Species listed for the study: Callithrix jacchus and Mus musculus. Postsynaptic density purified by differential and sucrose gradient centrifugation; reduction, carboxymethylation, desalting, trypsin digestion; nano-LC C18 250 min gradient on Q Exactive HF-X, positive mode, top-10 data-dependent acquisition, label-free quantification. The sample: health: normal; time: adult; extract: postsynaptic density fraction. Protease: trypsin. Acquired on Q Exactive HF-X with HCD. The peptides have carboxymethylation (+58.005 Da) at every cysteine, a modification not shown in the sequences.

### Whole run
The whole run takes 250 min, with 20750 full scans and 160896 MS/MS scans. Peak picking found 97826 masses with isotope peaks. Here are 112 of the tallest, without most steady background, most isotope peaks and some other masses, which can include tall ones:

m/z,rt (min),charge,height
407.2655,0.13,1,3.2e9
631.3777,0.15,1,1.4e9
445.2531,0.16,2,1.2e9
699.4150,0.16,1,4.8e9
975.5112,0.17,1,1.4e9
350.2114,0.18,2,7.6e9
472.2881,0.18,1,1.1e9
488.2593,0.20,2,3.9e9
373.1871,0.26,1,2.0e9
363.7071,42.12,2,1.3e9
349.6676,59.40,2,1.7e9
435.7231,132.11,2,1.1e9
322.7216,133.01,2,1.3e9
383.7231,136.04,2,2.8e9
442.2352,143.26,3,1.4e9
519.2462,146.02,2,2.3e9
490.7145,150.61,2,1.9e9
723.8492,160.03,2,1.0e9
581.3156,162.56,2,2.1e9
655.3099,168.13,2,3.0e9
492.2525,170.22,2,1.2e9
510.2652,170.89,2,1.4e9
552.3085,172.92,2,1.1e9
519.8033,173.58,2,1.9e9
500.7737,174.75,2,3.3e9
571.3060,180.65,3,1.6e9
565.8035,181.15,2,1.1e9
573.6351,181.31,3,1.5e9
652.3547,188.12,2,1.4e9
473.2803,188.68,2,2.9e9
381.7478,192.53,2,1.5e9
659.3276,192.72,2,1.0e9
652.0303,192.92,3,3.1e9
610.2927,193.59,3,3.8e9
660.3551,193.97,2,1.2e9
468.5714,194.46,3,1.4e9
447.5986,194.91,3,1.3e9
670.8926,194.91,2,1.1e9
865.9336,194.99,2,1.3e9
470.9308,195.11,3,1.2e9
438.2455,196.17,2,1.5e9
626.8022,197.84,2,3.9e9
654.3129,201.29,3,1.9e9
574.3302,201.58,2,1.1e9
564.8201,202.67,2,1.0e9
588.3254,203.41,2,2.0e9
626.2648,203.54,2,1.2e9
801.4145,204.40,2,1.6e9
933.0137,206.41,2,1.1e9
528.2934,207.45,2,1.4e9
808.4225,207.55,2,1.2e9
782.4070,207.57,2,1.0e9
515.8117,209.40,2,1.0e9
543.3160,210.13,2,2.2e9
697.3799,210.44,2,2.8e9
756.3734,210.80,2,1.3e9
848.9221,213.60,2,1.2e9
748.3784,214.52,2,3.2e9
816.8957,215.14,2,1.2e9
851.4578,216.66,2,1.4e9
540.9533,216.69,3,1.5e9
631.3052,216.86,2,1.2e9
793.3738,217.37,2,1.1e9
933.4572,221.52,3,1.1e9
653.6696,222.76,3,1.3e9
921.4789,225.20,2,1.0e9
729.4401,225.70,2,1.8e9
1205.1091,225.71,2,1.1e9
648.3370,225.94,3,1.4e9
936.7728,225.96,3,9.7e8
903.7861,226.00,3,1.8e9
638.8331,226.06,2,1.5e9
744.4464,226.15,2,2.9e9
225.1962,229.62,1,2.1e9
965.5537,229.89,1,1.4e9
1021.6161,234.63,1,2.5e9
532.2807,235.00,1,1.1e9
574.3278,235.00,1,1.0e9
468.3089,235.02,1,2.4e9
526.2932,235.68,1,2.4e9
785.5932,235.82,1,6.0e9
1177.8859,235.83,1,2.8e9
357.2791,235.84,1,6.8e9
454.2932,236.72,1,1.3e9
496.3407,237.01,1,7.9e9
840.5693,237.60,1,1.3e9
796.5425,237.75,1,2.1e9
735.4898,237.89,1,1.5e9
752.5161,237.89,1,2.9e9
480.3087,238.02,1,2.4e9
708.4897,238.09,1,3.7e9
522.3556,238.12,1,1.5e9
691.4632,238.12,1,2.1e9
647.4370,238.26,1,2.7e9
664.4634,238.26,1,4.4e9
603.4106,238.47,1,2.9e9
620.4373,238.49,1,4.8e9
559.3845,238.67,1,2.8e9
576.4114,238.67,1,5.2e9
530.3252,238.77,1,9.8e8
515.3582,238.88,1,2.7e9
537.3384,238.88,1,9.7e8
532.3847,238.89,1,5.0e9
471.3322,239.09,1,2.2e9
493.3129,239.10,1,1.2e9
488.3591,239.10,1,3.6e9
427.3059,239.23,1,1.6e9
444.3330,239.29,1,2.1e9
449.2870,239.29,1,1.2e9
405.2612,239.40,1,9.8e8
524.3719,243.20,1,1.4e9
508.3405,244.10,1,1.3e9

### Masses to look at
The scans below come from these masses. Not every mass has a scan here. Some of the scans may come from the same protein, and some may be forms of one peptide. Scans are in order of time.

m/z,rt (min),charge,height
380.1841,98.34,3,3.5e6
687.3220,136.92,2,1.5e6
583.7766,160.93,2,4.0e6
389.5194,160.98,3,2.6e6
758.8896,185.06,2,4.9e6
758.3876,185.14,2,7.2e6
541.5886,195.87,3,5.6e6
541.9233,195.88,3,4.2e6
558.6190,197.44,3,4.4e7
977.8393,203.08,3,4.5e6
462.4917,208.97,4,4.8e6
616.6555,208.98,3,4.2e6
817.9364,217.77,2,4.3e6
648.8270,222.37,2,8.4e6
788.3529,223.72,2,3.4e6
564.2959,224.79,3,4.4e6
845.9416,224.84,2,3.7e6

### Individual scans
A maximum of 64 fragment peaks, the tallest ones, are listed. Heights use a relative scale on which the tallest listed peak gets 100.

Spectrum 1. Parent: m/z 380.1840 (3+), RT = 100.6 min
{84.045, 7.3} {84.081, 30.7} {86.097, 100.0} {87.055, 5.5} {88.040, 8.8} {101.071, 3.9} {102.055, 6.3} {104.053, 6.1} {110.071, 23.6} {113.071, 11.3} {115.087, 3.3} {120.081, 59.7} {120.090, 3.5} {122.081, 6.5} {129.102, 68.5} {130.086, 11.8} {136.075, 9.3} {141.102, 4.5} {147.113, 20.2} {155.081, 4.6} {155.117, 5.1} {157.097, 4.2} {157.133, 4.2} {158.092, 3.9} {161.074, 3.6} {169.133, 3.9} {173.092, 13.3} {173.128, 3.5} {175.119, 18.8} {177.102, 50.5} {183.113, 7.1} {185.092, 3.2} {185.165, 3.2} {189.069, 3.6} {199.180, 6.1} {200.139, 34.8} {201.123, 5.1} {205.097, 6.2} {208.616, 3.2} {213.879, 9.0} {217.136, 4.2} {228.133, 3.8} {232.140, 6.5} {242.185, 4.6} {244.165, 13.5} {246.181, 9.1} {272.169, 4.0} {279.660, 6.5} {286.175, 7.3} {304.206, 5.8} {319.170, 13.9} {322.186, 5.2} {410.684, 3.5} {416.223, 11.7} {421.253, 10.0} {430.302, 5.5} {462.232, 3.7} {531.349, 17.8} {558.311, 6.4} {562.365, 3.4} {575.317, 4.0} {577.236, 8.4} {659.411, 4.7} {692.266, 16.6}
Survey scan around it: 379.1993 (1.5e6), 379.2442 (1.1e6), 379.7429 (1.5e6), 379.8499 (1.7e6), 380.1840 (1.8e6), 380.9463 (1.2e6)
Leading candidate: GFLKDCPSGR with an M+1 precursor (confident, 99%)
Labelled peaks:
84.08,imm. K-NH3
86.10,imm. L/I
88.04,imm. D
120.08,imm. F
158.09,y1-NH3
175.12,y1
177.10,a2
205.10,b2
208.62,y4 2+
232.14,y2
319.17,y3
410.68,y7 2+
416.22,y4
577.24,y5
692.27,y6

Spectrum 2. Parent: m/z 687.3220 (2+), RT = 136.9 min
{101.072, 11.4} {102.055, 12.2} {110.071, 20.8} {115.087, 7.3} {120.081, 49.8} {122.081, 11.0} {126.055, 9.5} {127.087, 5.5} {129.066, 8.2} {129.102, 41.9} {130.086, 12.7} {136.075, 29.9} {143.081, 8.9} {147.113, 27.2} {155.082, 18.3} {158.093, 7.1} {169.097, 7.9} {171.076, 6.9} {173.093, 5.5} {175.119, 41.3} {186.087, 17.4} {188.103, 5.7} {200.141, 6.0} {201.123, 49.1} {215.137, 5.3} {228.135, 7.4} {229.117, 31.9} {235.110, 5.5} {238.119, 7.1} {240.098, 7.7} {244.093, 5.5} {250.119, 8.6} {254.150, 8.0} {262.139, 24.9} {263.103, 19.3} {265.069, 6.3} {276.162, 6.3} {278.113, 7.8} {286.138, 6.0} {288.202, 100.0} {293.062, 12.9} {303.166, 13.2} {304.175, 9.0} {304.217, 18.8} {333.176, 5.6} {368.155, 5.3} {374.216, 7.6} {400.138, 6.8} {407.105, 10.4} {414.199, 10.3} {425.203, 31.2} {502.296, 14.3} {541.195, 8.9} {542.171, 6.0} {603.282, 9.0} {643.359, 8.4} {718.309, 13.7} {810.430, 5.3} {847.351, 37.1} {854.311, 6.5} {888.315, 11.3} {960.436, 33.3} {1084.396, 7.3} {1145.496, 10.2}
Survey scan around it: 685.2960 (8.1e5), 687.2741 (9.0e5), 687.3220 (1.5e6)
Leading candidate: DLGQIEDNDQAR (fairly confident, 90%)
Labelled peaks:
101.07,imm. Q
102.06,imm. E
158.09,y1-NH3
175.12,y1
201.12,a2
229.12,b2
286.14,b3
374.22,y3
414.20,b4
603.28,y5
718.31,y6
847.35,y7
960.44,y8

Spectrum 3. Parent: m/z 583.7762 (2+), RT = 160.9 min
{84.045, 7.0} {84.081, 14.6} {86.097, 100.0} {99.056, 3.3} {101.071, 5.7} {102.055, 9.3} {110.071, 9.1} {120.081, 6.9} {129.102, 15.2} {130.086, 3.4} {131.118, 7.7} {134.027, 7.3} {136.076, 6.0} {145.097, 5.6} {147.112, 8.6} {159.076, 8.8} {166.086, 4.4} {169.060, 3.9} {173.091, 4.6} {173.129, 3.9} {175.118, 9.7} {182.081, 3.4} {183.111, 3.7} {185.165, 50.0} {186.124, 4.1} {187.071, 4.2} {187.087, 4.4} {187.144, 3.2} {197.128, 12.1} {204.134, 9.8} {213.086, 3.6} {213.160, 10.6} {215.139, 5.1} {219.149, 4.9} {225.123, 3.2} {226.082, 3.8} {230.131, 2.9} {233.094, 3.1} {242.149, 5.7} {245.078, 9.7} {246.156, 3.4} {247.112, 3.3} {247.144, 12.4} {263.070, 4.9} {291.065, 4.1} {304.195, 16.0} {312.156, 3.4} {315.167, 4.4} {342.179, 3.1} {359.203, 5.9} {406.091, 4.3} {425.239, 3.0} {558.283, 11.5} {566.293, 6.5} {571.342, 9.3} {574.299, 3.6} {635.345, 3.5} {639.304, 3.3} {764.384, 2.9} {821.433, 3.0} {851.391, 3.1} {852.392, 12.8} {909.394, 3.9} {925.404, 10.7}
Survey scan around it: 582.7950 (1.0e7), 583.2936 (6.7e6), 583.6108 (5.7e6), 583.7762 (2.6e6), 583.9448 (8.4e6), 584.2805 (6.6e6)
Leading candidate: LQCELYPSR (fairly confident, 90%)
Labelled peaks:
84.05,imm. E-H2O
86.10,imm. L/I
101.07,imm. Q
102.06,imm. E
136.08,imm. Y
175.12,y1
225.12,b2-NH3
242.15,b2
342.18,y3-NH3
359.20,y3
635.35,y5
764.38,y6
925.40,y7

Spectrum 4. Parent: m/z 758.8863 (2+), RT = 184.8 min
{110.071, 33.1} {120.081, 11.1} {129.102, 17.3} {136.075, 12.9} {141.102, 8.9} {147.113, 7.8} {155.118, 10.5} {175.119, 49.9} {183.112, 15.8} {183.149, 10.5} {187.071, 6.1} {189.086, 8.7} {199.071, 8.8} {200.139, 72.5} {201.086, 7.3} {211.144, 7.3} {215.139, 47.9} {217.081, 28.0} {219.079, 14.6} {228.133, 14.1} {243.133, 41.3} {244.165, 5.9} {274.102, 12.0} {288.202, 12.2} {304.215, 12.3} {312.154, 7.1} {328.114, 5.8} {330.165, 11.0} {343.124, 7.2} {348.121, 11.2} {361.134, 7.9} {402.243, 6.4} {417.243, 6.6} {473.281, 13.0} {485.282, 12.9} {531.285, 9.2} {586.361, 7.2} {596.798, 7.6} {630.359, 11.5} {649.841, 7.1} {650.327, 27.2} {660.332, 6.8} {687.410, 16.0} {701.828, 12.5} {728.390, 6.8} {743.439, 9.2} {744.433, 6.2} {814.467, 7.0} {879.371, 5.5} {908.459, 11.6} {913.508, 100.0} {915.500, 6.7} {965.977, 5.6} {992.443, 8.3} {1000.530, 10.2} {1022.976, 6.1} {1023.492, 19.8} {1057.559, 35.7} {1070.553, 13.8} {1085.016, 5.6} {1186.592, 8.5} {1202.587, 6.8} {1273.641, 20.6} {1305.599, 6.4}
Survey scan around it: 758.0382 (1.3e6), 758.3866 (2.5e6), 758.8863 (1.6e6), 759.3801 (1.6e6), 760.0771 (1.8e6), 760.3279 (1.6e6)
Leading candidate: LESEGSPETLANLR with an M+1 precursor (confident, 99%)
Labelled peaks:
175.12,y1
215.14,a2
243.13,b2
274.10,internal-SEG
288.20,y2
312.15,b3-H2O
330.17,b3
361.13,internal-SEGS
402.24,y3
473.28,y4
586.36,y5
687.41,y6
913.51,y8
1000.53,y9
1057.56,y10
1186.59,y11
1273.64,y12

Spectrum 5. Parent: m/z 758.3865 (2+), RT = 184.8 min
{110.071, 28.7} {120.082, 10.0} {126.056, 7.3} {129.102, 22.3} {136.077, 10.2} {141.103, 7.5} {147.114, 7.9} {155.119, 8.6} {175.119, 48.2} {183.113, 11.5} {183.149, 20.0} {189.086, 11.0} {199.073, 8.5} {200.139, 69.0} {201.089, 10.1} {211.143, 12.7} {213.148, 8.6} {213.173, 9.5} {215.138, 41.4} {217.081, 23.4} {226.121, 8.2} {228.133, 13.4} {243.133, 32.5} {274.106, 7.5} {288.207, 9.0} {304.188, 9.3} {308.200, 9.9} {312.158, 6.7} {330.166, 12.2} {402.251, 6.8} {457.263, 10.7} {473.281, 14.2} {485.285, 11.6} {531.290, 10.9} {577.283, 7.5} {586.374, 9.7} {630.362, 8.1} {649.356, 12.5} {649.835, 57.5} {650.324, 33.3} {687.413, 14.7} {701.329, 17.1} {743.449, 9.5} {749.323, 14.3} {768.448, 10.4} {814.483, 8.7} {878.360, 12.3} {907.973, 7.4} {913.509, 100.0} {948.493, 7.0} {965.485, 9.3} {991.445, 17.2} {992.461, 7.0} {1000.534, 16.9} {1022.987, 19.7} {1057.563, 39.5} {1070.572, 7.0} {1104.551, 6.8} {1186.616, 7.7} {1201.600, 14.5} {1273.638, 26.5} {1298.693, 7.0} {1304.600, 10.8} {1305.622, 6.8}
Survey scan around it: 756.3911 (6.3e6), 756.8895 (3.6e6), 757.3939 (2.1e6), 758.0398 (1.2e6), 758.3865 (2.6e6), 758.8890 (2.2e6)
Leading candidate: LESEGSPETLANLR (confident, 99%)
Labelled peaks:
175.12,y1
215.14,a2
243.13,b2
288.21,y2
312.16,b3-H2O
330.17,b3
402.25,y3
457.26,y8 2+
473.28,y4
586.37,y5
687.41,y6
913.51,y8
1000.53,y9
1057.56,y10
1186.62,y11
1273.64,y12

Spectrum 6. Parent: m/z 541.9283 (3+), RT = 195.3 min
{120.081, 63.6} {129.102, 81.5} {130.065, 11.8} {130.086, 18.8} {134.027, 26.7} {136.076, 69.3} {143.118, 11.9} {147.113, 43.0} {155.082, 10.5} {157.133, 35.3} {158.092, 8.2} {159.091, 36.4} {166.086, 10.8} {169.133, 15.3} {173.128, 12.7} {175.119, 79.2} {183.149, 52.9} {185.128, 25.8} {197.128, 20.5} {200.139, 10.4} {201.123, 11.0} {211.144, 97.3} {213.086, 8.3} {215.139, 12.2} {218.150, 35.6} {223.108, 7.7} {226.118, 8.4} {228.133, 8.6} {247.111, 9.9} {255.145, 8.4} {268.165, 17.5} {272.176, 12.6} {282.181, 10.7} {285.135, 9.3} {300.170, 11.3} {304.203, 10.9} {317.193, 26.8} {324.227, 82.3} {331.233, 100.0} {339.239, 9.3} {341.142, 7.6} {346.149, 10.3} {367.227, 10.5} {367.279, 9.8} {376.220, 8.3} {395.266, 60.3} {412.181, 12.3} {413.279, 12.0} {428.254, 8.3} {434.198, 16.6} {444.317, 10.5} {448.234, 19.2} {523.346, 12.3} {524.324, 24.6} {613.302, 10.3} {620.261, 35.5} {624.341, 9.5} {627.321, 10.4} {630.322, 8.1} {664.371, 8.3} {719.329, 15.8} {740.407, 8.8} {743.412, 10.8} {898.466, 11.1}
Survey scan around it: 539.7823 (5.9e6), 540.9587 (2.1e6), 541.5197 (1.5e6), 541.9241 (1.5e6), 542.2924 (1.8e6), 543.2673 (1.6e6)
Leading candidate: KLCLNICVGESGDR with an M+1 precursor (fairly confident, 85%)
Labelled peaks:
158.09,y1-NH3
175.12,y1
434.20,y4
613.30,b5-NH3
620.26,y6
630.32,b5
719.33,y7
743.41,b6

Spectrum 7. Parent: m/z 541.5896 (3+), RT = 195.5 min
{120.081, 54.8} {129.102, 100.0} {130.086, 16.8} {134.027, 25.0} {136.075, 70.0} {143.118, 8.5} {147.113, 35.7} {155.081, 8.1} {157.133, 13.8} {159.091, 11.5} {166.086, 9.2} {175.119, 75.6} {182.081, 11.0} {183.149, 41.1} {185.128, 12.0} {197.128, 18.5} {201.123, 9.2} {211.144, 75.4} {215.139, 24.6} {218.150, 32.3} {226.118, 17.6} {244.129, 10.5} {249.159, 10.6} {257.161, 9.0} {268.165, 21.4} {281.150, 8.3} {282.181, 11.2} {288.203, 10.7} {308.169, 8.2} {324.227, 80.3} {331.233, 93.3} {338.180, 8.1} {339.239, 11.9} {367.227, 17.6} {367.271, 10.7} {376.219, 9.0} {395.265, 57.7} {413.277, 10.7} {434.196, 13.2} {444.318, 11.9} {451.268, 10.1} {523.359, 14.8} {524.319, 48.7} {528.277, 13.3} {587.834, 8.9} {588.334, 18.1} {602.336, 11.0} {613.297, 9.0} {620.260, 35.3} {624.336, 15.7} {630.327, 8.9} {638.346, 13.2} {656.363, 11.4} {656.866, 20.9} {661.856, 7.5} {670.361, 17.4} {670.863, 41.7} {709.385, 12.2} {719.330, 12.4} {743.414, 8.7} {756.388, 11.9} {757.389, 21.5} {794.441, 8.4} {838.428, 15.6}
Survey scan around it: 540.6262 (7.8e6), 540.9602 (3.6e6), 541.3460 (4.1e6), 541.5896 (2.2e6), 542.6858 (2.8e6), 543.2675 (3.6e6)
Leading candidate: KLCLNICVGESGDR (fairly confident, 90%)
Labelled peaks:
175.12,y1
434.20,y4
602.34,a5
613.30,b5-NH3
620.26,y6
630.33,b5
719.33,y7
743.41,b6

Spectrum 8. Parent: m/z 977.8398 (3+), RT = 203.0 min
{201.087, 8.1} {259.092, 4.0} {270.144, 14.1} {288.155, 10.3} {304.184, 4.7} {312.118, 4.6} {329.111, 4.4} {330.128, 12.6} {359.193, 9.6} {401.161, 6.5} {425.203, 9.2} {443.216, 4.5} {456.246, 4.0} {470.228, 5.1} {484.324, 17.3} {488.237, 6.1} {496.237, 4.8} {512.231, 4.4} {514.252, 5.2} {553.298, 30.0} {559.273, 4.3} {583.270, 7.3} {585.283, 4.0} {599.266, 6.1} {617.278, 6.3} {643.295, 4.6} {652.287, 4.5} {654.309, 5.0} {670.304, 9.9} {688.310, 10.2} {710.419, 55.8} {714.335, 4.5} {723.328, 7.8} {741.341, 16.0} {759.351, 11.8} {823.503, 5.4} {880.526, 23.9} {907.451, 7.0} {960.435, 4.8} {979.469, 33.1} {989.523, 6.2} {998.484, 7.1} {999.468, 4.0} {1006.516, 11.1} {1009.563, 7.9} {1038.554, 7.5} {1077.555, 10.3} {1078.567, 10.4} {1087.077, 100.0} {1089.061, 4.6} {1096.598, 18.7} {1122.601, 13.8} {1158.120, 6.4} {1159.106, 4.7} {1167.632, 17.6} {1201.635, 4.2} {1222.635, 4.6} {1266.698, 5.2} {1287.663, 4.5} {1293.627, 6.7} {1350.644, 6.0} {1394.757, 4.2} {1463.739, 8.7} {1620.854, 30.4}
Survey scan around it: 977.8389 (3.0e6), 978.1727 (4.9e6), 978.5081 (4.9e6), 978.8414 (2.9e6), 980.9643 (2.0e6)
Leading candidate: SSLAEEAAPPTEKPEQVASEGLPEPVLR (confident, 99%)
Labelled peaks:
201.09,internal-AE
259.09,internal-EE
270.14,b3-H2O
288.16,b3
312.12,internal-AEE-H2O
330.13,internal-AEE
359.19,b4
425.20,internal-PPTE
443.22,internal-LAEE
456.25,internal-PTEK
470.23,b5-H2O
484.32,y4
488.24,b5
553.30,internal-PPTEK
599.27,b6-H2O
617.28,b6
670.30,b7-H2O
688.31,b7
710.42,y6
741.34,b8-H2O
759.35,b8
823.50,y7
880.53,y8
1009.56,y9
1038.55,y19 2+
1078.57,y20-NH3 2+
1087.08,y20 2+
1096.60,y10
1122.60,y21 2+
1158.12,y22 2+
1167.63,y11
1222.64,y23 2+
1266.70,y12
1293.63,b13-H2O
1394.76,y13
1620.85,y15

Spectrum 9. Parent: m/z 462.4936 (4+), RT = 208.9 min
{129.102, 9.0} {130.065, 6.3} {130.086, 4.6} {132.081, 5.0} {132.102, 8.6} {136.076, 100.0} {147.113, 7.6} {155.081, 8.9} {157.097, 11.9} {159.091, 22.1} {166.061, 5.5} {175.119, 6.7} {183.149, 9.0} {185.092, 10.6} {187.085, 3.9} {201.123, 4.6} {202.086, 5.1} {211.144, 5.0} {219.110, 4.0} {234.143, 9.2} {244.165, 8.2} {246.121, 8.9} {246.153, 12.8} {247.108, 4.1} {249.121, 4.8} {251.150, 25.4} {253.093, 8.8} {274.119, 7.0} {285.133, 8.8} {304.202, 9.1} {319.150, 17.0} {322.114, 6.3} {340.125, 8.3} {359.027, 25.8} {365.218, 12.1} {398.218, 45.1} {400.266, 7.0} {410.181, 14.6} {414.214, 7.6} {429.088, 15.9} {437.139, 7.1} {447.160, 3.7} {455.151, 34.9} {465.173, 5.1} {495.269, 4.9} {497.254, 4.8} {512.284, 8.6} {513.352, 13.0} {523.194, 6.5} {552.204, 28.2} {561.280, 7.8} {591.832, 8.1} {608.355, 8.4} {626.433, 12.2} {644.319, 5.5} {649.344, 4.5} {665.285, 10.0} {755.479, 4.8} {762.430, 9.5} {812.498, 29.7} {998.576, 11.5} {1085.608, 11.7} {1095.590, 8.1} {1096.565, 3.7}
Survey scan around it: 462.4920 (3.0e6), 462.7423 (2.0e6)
Leading candidate: DSHDPLPSWGELLRPK (confident, 99%)
Labelled peaks:
129.10,y1-H2O
130.09,y1-NH3
147.11,y1
159.09,imm. W
244.17,y2
322.11,b3-H2O
340.13,b3
400.27,y3
437.14,b4-H2O
455.15,b4
513.35,y4
552.20,b5
591.83,y10 2+
626.43,y5
665.29,b6
755.48,y6
812.50,y7
998.58,y8
1085.61,y9

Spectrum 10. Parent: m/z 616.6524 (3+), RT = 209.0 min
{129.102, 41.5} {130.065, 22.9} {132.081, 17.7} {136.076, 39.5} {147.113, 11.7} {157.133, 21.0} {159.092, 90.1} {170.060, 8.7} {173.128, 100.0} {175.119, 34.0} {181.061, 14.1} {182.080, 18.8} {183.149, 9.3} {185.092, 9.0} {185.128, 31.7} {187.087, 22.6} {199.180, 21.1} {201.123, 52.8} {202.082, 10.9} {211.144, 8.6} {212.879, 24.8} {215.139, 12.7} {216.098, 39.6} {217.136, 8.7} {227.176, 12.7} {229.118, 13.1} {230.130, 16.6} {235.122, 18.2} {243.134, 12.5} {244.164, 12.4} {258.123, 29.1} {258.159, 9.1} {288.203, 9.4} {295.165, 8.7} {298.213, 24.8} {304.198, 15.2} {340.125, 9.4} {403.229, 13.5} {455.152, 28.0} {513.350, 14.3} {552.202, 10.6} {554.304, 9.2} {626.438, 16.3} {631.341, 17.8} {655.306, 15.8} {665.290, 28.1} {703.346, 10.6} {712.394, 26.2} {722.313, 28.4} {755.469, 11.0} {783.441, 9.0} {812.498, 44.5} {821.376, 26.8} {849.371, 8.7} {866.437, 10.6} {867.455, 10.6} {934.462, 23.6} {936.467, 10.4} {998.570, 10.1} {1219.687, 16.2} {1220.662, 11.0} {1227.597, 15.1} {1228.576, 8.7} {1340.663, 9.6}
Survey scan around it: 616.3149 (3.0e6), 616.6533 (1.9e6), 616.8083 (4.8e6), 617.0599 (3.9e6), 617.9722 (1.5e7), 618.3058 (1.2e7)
Leading candidate: DSHDPLPSWGELLRPK with an M+1 precursor (confident, 99%)
Labelled peaks:
129.10,y1-H2O
147.11,y1
159.09,imm. W
244.16,y2
340.13,b3
455.15,b4
513.35,y4
552.20,b5
626.44,y5
665.29,b6
755.47,y6
812.50,y7
821.38,a8
849.37,b8
998.57,y8

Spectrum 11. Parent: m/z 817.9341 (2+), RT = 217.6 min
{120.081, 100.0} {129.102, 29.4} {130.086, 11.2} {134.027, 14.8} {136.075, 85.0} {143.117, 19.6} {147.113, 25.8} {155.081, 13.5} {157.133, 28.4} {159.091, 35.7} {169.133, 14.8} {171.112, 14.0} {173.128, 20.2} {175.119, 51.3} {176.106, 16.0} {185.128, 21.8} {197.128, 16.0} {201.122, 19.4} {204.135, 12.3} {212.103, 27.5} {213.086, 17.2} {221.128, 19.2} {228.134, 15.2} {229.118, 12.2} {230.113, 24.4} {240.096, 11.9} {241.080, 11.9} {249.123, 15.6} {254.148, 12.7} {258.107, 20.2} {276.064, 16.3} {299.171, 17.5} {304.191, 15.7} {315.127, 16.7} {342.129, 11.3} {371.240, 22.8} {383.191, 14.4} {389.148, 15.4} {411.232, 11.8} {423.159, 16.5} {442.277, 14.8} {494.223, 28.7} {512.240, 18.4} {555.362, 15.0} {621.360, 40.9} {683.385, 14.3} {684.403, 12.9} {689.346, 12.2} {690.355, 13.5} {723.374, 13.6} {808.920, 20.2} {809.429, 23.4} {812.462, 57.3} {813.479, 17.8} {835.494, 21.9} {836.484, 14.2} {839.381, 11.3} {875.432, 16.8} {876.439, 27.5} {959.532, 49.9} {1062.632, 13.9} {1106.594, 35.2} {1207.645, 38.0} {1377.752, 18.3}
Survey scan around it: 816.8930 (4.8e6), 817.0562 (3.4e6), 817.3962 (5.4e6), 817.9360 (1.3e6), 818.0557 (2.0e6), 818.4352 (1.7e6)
Leading candidate: QEGLTFFGAELAPVR (confident, 99%)
Labelled peaks:
120.08,imm. F
175.12,y1
230.11,a2
240.10,b2-H2O
241.08,b2-NH3
258.11,b2
315.13,b3
371.24,y3
442.28,y4
512.24,b5-NH3
555.36,y5
684.40,y6
808.92,p-H2O 2+
809.43,p-H2O 2+ iso1
812.46,y8
959.53,y9
1106.59,y10
1207.65,y11
1377.75,y13

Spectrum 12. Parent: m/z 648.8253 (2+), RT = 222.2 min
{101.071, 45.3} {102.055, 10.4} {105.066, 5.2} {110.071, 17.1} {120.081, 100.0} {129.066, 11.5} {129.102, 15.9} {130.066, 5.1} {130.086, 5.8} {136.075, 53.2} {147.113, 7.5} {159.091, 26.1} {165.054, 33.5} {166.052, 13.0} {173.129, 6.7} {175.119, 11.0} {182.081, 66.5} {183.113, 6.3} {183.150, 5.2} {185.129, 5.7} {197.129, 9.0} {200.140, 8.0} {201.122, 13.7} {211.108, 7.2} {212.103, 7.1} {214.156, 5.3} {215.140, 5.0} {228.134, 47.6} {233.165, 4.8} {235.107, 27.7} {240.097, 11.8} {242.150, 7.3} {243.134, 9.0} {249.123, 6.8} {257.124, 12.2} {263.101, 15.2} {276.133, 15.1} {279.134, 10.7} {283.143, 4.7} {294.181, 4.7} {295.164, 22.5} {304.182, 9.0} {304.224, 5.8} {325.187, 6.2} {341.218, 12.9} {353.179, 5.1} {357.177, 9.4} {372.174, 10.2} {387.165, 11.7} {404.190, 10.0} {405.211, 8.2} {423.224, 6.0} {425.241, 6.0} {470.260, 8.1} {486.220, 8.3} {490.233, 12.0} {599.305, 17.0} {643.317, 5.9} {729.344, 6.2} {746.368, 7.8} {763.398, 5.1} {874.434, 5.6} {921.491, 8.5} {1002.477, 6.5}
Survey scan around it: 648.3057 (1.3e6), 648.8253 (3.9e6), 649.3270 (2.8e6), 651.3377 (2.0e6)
Leading candidate: LNLEEFQQLY (confident, 99%)
Labelled peaks:
101.07,imm. Q
102.06,imm. E
120.08,imm. F
136.08,imm. Y
182.08,y1
200.14,a2
211.11,b2-NH3
214.16,internal-QL-CO
215.14,internal-LE-CO
228.13,b2
242.15,internal-QL
243.13,internal-LE
257.12,internal-QQ
276.13,internal-FQ
295.16,y2
341.22,b3
357.18,internal-NLE
372.17,internal-LEE
404.19,internal-FQQ
405.21,y3-H2O
423.22,y3
470.26,b4
486.22,internal-NLEE
599.31,b5
729.34,b6-NH3
746.37,b6
874.43,b7
1002.48,b8

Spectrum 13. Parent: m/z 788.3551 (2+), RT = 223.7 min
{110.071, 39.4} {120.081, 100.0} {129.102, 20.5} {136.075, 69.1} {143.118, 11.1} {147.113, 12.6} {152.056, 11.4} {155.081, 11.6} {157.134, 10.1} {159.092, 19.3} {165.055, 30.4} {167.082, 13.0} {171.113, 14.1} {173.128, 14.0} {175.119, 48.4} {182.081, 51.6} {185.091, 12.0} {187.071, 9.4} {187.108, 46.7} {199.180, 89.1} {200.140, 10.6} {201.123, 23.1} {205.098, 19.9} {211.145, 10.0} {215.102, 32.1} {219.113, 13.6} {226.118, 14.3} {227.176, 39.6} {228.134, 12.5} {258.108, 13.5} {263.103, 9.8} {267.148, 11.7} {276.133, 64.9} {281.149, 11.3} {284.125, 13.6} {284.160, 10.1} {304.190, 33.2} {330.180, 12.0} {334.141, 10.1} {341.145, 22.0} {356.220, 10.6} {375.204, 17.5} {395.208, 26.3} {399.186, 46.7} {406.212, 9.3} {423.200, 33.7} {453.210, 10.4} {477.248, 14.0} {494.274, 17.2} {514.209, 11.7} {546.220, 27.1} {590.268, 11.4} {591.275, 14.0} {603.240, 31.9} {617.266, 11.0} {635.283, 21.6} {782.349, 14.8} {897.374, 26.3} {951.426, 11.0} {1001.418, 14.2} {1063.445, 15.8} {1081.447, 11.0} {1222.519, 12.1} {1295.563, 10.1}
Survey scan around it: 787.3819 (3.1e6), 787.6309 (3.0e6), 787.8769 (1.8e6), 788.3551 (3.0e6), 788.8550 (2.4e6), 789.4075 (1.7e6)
Leading candidate: FFGPGEFDPSVDVY (fairly confident, 90%)
Labelled peaks:
120.08,imm. F
136.08,imm. Y
182.08,y1
267.15,a2
281.15,y2
284.13,internal-PGE
284.16,internal-PSV
334.14,internal-GEF
341.15,internal-GPGE
399.19,internal-DPSV
546.22,internal-PGEFD
617.27,b6-H2O
635.28,b6
782.35,b7
897.37,b8
1063.45,b10-H2O
1081.45,b10
1295.56,b12

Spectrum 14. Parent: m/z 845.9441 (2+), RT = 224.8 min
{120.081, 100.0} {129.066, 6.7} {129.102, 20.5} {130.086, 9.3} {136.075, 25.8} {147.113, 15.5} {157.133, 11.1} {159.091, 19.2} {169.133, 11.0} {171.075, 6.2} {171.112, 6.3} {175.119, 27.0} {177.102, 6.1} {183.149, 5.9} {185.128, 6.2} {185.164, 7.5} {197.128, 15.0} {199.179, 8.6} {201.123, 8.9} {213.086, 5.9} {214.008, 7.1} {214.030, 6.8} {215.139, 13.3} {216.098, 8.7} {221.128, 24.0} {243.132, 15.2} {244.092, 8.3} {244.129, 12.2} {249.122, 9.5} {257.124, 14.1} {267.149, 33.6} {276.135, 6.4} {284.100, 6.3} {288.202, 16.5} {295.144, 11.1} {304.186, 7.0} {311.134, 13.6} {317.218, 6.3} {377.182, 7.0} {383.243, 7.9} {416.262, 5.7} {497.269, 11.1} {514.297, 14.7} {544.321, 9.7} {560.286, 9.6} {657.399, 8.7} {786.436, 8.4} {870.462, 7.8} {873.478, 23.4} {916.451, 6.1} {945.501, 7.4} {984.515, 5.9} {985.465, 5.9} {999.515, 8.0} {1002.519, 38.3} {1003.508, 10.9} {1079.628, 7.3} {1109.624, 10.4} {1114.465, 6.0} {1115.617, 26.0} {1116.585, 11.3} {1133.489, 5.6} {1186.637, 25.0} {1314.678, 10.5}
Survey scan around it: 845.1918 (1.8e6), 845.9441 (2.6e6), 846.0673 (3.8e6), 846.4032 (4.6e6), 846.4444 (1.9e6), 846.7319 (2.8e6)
Leading candidate: TFQQALESELQQLR (confident, 99%)
Labelled peaks:
120.08,imm. F
157.13,internal-AL-CO
175.12,y1
185.13,internal-AL
215.14,internal-LE-CO
221.13,a2
243.13,internal-LE
249.12,b2
257.12,internal-QQ
276.14,internal-FQ
288.20,y2
377.18,b3
416.26,y3
544.32,y4
657.40,y5
786.44,y6
873.48,y7
984.52,y8-H2O
1002.52,y8
1115.62,y9
1186.64,y10
1314.68,y11

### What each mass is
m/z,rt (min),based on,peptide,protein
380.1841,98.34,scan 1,GFLKDCPSGR with an M+1 precursor,Vsnl1
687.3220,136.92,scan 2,DLGQIEDNDQAR,DIP2C
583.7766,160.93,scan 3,LQCELYPSR,DIP2C
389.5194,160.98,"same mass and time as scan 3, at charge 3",LQCELYPSR,DIP2C
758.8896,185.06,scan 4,LESEGSPETLANLR with an M+1 precursor,HACD3
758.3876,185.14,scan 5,LESEGSPETLANLR,HACD3
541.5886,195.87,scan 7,KLCLNICVGESGDR,Rpl11
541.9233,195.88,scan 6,KLCLNICVGESGDR with an M+1 precursor,Rpl11
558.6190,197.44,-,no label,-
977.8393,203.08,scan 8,SSLAEEAAPPTEKPEQVASEGLPEPVLR,MRPL4
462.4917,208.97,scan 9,DSHDPLPSWGELLRPK,PBXIP1
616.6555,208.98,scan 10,DSHDPLPSWGELLRPK with an M+1 precursor,PBXIP1
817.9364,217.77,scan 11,QEGLTFFGAELAPVR,PBXIP1
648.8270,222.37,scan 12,LNLEEFQQLY,Vsnl1 (or a close relative)
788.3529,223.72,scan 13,FFGPGEFDPSVDVY,Pip4k2b
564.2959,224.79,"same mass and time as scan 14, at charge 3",TFQQALESELQQLR,PBXIP1
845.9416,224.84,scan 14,TFQQALESELQQLR,PBXIP1

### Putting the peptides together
- Scans 1 and 12: 2 peptides of Visinin-like protein 1 (Vsnl1, P62761, Mus musculus). These scans cover residues 33-52 of its 191 residues. 1 of the peptides could also come from a close relative.
- Scans 2 and 3: 2 peptides of Disco interacting C (DIP2C, A0A2R8MHF6). These scans cover residues 1012-1023 and 1222-1230 of its 1622 residues.
- Scans 9, 10, 11 and 14: 3 peptides of PBX homeobox interacting protein 1 (PBXIP1, A0A8I3W8C8). These scans cover residues 317-330, 560-575 and 591-605 of its 721 residues.